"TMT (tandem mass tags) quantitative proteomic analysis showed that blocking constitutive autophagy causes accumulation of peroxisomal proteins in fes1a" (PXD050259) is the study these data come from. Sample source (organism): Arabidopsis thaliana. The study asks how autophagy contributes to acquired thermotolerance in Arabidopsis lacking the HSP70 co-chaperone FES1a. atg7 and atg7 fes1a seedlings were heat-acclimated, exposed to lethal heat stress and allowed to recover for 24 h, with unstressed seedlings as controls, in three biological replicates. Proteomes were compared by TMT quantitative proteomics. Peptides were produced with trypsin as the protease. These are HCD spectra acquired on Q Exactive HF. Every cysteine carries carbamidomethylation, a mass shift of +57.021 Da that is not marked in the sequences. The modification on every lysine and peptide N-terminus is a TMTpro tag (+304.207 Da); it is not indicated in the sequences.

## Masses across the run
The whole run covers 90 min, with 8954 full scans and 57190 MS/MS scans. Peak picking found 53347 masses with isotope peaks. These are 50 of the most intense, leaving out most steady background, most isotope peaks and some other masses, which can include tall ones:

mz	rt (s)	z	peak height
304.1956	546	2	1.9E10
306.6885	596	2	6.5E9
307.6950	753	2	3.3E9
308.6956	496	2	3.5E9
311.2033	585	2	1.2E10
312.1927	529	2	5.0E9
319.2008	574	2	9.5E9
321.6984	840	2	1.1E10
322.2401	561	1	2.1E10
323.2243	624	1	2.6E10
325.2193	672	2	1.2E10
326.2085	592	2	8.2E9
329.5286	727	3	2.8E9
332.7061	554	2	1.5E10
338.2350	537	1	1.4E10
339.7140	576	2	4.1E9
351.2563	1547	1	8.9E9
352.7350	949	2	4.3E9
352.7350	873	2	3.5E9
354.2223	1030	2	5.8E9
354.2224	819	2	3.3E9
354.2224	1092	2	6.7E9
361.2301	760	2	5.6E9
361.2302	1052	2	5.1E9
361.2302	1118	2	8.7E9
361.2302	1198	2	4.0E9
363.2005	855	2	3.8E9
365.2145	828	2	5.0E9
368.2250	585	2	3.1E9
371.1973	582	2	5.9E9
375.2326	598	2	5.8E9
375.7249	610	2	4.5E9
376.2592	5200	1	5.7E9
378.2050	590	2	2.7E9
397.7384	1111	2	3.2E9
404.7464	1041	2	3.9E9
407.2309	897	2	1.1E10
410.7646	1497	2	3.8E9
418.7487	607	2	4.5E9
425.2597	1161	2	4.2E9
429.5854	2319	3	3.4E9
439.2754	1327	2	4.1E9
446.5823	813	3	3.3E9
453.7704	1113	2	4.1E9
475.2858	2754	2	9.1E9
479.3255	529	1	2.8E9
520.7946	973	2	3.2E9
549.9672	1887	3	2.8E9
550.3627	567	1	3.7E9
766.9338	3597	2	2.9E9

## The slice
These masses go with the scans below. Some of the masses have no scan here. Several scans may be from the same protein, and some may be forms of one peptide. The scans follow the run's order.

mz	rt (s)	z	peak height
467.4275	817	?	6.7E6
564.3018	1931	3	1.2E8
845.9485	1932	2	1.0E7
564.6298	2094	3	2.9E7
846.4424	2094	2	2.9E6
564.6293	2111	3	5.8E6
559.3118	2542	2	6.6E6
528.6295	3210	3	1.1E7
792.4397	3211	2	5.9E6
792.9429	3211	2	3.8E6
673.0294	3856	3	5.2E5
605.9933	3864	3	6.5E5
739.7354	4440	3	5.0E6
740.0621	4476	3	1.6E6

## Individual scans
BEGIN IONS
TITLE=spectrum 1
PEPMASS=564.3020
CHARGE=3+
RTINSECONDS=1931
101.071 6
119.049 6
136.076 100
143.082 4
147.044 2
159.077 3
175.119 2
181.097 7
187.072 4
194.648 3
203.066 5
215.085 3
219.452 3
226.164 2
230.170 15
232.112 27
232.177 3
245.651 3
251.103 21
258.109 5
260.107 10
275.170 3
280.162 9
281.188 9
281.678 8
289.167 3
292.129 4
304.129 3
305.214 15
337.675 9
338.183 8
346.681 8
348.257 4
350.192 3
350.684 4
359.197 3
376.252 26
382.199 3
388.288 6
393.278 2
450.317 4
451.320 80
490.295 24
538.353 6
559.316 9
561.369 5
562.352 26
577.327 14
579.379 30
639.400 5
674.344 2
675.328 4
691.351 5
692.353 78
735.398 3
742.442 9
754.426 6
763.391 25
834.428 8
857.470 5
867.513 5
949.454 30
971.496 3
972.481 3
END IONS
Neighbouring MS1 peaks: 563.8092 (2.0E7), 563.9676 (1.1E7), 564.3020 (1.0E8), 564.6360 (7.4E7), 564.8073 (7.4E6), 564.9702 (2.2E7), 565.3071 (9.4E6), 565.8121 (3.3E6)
Peaks accounted for: 101.071 [immonium Q]; 136.076 [immonium Y]; 143.082 [AA internal]; 159.077 [DA-CO internal]; 187.072 [DA internal]; 203.066 [SD internal]; 226.164 [y1++]; 258.109 [DAA internal]; 281.678 [y2-NH3++]; 292.129 [YQ internal]; 305.214 [cleaved tag]; 348.257 [a1]; 376.252 [b1]; 451.320 [y1]; 490.295 [b2]; 559.316 [b3-H2O]; 561.369 [y2-H2O]; 562.352 [y2-NH3]; 577.327 [b3]; 579.379 [y2]; 674.344 [b4-H2O]; 675.328 [b4-NH3]; 692.353 [b4]; 735.398 [a5]; 742.442 [y3]; 763.391 [b5]; 834.428 [b6]; 857.470 [y4]; 949.454 [b7]
Sequence: ANSDAADYQK
Match probability: 99%
Protein: Small ribosomal subunit protein eS6z (RPS6A, O48549) (or a close relative)

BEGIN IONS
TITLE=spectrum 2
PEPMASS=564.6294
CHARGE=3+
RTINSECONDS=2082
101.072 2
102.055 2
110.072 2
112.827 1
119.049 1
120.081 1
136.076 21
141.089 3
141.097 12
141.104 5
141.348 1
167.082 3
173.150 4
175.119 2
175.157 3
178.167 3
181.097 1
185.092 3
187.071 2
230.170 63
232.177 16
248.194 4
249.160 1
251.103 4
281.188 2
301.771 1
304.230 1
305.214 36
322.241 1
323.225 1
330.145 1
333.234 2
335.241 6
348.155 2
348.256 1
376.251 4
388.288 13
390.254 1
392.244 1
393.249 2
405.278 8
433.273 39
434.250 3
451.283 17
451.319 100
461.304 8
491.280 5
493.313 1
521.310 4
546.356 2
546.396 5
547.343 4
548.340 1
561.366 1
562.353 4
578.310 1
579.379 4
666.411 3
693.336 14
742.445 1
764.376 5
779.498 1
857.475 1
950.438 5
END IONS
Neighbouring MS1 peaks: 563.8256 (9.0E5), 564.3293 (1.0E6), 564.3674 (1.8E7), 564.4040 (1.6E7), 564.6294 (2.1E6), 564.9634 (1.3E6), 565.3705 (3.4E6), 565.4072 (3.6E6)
Relative to scan 1, the neutral mass is about 0.98 Da heavier. Recurring here: scan 1's b1, y1, y2, y3 and y4. Shifted by that mass: that scan's b2 to 491.280, b3 to 578.310, b4 to 693.336, b5 to 764.376, b7 to 950.438.
Peaks accounted for: 101.072 [immonium Q]; 136.076 [immonium Y]; 305.214 [cleaved tag]; 348.256 [a1]; 376.251 [b1]; 451.319 [y1]; 491.280 [b2]; 561.366 [y2-H2O]; 562.353 [y2-NH3]; 578.310 [b3]; 579.379 [y2]; 693.336 [b4]; 742.445 [y3]; 764.376 [b5]; 857.475 [y4]; 950.438 [b7]
Sequence: AN(deam)SDAADYQK
Match probability: 99%
Protein: Small ribosomal subunit protein eS6z (RPS6A, O48549) (or a close relative)

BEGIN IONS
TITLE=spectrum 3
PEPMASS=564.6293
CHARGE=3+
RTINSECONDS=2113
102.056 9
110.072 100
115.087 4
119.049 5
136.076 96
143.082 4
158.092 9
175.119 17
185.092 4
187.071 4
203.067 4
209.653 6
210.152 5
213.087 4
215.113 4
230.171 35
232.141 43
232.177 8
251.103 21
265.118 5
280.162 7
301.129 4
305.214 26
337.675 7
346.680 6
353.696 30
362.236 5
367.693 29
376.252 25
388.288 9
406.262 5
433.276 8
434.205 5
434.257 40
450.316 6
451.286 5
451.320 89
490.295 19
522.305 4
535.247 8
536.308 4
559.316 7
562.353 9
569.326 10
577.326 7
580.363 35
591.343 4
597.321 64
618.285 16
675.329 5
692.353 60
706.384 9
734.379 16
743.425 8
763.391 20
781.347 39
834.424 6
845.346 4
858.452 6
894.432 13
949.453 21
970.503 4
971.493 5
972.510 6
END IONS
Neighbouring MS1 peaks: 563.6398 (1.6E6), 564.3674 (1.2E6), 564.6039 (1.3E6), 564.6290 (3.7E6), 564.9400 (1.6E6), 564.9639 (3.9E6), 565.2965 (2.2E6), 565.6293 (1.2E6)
Relative to scan 1, the neutral mass is about 0.98 Da heavier. Shared peaks include that scan's b1, b2, b3, b4, b5, b6, b7 and y1. Moved by the same mass: that scan's y2 to 580.363, y3 to 743.425, y4 to 858.452.
Peaks accounted for: 136.076 [immonium Y]; 305.214 [cleaved tag]; 376.252 [b1]; 451.320 [y1]; 490.295 [b2]; 559.316 [b3-H2O]; 562.353 [y2-H2O]; 577.326 [b3]; 580.363 [y2]; 675.329 [b4-NH3]; 692.353 [b4]; 743.425 [y3]; 763.391 [b5]; 834.424 [b6]; 858.452 [y4]; 949.453 [b7]
Sequence: ANSDAADYQ(deam)K
Match probability: 99%
Protein: Small ribosomal subunit protein eS6z (RPS6A, O48549) (or a close relative)

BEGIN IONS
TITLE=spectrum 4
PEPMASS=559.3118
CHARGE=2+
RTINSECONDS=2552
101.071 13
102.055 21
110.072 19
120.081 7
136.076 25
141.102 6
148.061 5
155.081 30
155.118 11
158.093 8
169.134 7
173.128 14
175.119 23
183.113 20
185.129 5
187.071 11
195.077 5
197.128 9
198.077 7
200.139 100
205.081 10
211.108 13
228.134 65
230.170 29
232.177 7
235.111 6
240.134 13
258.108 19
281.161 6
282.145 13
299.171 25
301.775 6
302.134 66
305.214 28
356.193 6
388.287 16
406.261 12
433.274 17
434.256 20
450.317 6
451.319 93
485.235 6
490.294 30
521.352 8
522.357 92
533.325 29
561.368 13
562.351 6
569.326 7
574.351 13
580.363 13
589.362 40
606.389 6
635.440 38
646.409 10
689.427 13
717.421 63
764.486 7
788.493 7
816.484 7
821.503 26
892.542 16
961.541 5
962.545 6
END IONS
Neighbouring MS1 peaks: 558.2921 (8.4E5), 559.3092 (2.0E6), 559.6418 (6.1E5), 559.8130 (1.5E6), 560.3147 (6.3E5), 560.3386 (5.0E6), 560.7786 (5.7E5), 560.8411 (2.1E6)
Peaks accounted for: 101.071 [immonium Q]; 102.055 [immonium E]; 148.061 [y1]; 187.071 [y2-H2O]; 205.081 [y2]; 302.134 [y3]; 305.214 [cleaved tag]; 433.274 [b1]; 490.294 [b2]; 561.368 [a3]; 589.362 [b3]; 689.427 [a4]; 717.421 [b4]; 788.493 [a5]; 816.484 [b5]
Sequence: QGVQVPGE
Match probability: 99%
Protein: DNA-binding protein S1FA3 (S1FA3, Q93VI0)

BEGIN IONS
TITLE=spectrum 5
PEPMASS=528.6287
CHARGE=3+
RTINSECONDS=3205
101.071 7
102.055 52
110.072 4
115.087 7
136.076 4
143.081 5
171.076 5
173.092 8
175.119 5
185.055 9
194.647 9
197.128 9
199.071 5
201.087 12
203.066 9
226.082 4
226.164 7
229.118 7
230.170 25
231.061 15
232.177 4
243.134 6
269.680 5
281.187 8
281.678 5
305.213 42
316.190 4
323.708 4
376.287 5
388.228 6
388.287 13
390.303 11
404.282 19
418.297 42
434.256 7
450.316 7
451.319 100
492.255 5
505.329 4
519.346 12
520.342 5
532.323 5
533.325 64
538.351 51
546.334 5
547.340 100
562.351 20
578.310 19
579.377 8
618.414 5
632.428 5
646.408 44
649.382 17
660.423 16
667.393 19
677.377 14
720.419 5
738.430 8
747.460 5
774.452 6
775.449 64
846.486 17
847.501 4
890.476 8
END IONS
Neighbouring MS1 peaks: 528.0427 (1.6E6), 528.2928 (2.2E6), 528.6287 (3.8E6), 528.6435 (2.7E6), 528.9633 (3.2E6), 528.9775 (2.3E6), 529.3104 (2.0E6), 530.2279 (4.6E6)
Peaks accounted for: 101.071 [immonium Q]; 102.055 [immonium E]; 203.066 [DD-CO internal]; 226.164 [y1++]; 229.118 [ID internal]; 231.061 [DD internal]; 243.134 [EI internal]; 281.678 [y2-NH3++]; 305.213 [cleaved tag]; 390.303 [a1]; 418.297 [b1]; 451.319 [y1]; 519.346 [a2]; 547.340 [b2]; 562.351 [y2-NH3]; 579.377 [y2]; 632.428 [a3]; 660.423 [b3]; 677.377 [y3-NH3]; 747.460 [a4]; 775.449 [b4]; 890.476 [b5]
Sequence: LEIDDDQK
Match probability: 99%
Protein: Small ribosomal subunit protein eS6z (RPS6A, O48549) (or a close relative)
Likely interfering peptide: VELEAAESK (3+), giving 533.325 [b2]; 538.351 [y2]; 646.408 [b3]; 667.393 [y3]; 738.430 [y4]; 846.486 [b5]

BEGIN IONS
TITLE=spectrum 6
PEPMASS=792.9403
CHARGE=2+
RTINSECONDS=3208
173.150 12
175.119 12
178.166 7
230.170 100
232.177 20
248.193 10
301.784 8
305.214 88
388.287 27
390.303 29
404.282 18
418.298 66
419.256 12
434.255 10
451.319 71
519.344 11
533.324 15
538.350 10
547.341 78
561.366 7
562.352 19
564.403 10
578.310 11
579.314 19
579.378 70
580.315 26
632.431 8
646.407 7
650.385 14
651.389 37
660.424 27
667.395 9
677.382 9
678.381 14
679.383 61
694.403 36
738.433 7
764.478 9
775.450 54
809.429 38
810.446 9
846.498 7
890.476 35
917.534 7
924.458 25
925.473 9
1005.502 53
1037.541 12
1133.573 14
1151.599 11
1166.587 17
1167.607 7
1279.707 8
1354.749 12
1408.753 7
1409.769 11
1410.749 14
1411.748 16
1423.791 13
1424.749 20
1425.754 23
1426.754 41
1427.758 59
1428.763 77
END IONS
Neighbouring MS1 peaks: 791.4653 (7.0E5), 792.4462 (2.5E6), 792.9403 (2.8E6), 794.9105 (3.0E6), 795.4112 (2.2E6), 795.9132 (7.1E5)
Peaks accounted for: 305.214 [cleaved tag]; 390.303 [a1]; 418.298 [b1]; 451.319 [y1]; 519.344 [a2]; 547.341 [b2]; 561.366 [y2-H2O]; 562.352 [y2-NH3]; 579.378 [y2]; 632.431 [a3]; 660.424 [b3]; 677.382 [y3-NH3]; 678.381 [y3-NH3 13C]; 694.403 [y3]; 775.450 [b4]; 809.429 [y4]; 890.476 [b5]; 924.458 [y5]; 1005.502 [b6]; 1037.541 [y6]; 1133.573 [b7]; 1166.587 [y7]
Sequence: LEIDDDQK selected as M+1
Match probability: 99%
Protein: Small ribosomal subunit protein eS6z (RPS6A, O48549) (or a close relative)

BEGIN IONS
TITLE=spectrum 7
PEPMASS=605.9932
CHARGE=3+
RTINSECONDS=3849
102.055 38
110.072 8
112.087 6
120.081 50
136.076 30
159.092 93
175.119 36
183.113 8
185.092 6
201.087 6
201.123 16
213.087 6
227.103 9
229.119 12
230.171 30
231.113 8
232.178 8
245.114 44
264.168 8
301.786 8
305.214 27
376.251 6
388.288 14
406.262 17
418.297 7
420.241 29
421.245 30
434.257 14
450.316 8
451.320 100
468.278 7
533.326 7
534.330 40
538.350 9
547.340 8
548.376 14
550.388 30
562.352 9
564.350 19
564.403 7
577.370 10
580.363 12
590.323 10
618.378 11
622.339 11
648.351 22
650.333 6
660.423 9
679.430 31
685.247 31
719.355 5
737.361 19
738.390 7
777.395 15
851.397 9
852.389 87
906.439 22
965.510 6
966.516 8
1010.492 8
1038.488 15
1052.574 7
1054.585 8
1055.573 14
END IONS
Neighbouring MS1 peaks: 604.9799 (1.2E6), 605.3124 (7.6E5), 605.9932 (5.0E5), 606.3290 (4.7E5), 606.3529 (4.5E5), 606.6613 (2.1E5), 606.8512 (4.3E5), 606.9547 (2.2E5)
Peaks accounted for: 102.055 [immonium E]; 159.092 [immonium W]; 305.214 [cleaved tag]; 406.262 [b1]; 451.320 [y1]; 550.388 [y2]; 622.339 [b3]; 679.430 [y3]; 719.355 [b4-H2O]; 737.361 [b4]; 852.389 [b5]
Sequence: TSEDDWVEVK
Match probability: 99%
Protein: 40S ribosomal protein S27 (At5g47940, Q9FGV5)

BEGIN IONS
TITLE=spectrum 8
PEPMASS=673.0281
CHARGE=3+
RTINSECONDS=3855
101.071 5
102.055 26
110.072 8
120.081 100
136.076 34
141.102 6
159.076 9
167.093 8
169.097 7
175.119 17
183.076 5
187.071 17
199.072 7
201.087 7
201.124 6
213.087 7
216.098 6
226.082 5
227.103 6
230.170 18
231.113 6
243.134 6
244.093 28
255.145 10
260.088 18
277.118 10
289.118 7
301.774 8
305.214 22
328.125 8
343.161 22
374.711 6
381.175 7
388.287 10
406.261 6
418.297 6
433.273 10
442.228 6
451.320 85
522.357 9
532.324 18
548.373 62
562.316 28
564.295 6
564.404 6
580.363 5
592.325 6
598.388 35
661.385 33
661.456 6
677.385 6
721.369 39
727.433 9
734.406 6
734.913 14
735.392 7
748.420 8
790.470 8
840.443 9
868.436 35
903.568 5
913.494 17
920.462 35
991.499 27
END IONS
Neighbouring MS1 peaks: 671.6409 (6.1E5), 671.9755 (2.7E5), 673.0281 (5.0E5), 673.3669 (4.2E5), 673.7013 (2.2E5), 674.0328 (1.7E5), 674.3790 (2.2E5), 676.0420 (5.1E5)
Peaks accounted for: 101.071 [immonium Q]; 102.055 [immonium E]; 120.081 [immonium F]; 244.093 [GDA internal]; 260.088 [SGD internal]; 305.214 [cleaved tag]; 433.273 [b1]; 451.320 [y1]; 562.316 [b2]; 598.388 [y2]; 661.385 [b3]; 727.433 [y3]; 748.420 [b4]; 913.494 [y5]; 920.462 [b6]; 991.499 [b7]
Sequence: QEVSGDALGEEFK
Match probability: 99%
Protein: Small ribosomal subunit protein eS6z (RPS6A, O48549) (or a close relative)

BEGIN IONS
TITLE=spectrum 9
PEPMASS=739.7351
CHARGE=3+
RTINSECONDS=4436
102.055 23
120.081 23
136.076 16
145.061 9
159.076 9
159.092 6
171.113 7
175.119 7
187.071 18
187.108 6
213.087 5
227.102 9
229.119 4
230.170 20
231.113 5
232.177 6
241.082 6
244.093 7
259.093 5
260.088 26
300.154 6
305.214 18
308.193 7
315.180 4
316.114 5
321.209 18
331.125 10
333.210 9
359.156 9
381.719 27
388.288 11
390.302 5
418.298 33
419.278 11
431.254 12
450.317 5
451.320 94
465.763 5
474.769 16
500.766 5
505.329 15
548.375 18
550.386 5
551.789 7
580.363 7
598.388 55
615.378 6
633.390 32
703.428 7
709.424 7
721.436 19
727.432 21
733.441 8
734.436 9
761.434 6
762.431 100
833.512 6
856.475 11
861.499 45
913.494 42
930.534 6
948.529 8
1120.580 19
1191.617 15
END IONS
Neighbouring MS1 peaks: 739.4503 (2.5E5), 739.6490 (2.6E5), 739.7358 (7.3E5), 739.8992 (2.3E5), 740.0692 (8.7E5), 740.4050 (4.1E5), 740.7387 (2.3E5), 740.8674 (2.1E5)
Peaks accounted for: 102.055 [immonium E]; 120.081 [immonium F]; 145.061 [SG internal]; 159.076 [DA-CO internal]; 171.113 [LG internal]; 187.071 [DA internal]; 187.108 [VS internal]; 229.119 [EV internal]; 241.082 [EE-H2O internal]; 244.093 [GDA internal]; 259.093 [EE internal]; 260.088 [SGD internal]; 300.154 [DAL internal]; 305.214 [cleaved tag]; 316.114 [GEE internal]; 331.125 [SGDA internal]; 359.156 [VSGD internal]; 390.302 [a1]; 418.298 [b1]; 451.320 [y1]; 505.329 [b2]; 598.388 [y2]; 615.378 [b3-H2O]; 633.390 [b3]; 709.424 [y3-H2O]; 727.432 [y3]; 734.436 [a4]; 762.431 [b4]; 856.475 [y4]; 861.499 [b5]; 913.494 [y5]; 948.529 [b6]; 1120.580 [b8]; 1191.617 [b9]
Sequence: ISQEVSGDALGEEFK
Match probability: 50%
Not ruled out: LSQEVSGDALGEEFK, probability 50%
Protein: Small ribosomal subunit protein eS6z (RPS6A, O48549) (or a close relative)

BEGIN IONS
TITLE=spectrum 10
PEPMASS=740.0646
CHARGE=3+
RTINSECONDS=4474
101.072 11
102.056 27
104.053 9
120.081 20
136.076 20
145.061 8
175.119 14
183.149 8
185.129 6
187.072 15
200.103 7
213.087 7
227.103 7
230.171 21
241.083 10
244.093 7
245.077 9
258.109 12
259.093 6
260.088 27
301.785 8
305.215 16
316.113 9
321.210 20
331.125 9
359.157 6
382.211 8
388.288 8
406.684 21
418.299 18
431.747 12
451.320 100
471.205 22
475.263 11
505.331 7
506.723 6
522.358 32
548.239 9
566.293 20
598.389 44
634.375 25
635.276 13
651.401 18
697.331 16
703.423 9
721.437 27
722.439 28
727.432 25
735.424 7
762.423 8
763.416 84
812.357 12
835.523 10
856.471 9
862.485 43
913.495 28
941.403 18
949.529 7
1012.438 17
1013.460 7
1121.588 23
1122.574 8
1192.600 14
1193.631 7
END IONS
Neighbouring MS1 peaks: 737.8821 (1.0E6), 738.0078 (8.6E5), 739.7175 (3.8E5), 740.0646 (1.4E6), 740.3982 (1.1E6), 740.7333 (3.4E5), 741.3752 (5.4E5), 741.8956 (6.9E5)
Peaks accounted for: 102.056 [immonium E]; 120.081 [immonium F]; 244.093 [GDA internal]; 260.088 [SGD internal]; 305.215 [cleaved tag]; 316.113 [GEE internal]; 331.125 [SGDA internal]; 359.157 [VSGD internal]; 418.299 [b1]; 451.320 [y1]; 505.331 [b2]; 598.389 [y2]; 634.375 [b3]; 727.432 [y3]; 735.424 [a4]; 763.416 [b4]; 856.471 [y4]; 862.485 [b5]; 913.495 [y5]; 1192.600 [b9]
Sequence: ISQ(deam)EVSGDALGEEFK
Match probability: 50%
Not ruled out: LSQ(deam)EVSGDALGEEFK, probability 50%
Protein: Small ribosomal subunit protein eS6z (RPS6A, O48549) (or a close relative)

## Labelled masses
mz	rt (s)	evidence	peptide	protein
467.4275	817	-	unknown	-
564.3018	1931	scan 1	ANSDAADYQK	RPS6A (or a close relative)
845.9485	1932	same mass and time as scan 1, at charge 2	ANSDAADYQK	RPS6A (or a close relative)
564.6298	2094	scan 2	AN(deam)SDAADYQK	RPS6A (or a close relative)
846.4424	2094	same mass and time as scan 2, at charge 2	AN(deam)SDAADYQK	RPS6A (or a close relative)
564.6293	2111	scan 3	ANSDAADYQ(deam)K	RPS6A (or a close relative)
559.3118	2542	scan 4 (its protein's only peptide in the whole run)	QGVQVPGE	S1FA3 (rests on one peptide)
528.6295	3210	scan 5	LEIDDDQK	RPS6A (or a close relative)
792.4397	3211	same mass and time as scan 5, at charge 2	LEIDDDQK	RPS6A (or a close relative)
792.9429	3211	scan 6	LEIDDDQK selected as M+1	RPS6A (or a close relative)
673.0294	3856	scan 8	QEVSGDALGEEFK	RPS6A (or a close relative)
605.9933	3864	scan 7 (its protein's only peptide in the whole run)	TSEDDWVEVK	40S ribosomal protein S27 (Q9FGV5) (rests on one peptide)
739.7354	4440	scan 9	ISQEVSGDALGEEFK (I or L uncertain)	RPS6A (or a close relative)
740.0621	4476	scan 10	ISQ(deam)EVSGDALGEEFK (I or L uncertain)	RPS6A (or a close relative)

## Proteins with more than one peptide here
- Scans 1, 2, 3, 5, 6, 8, 9 and 10: 4 peptides of Small ribosomal subunit protein eS6z (RPS6A, O48549). These scans cover residues 16-23, 32-46 and 206-215 of its 250 residues. Each could also come from a close relative.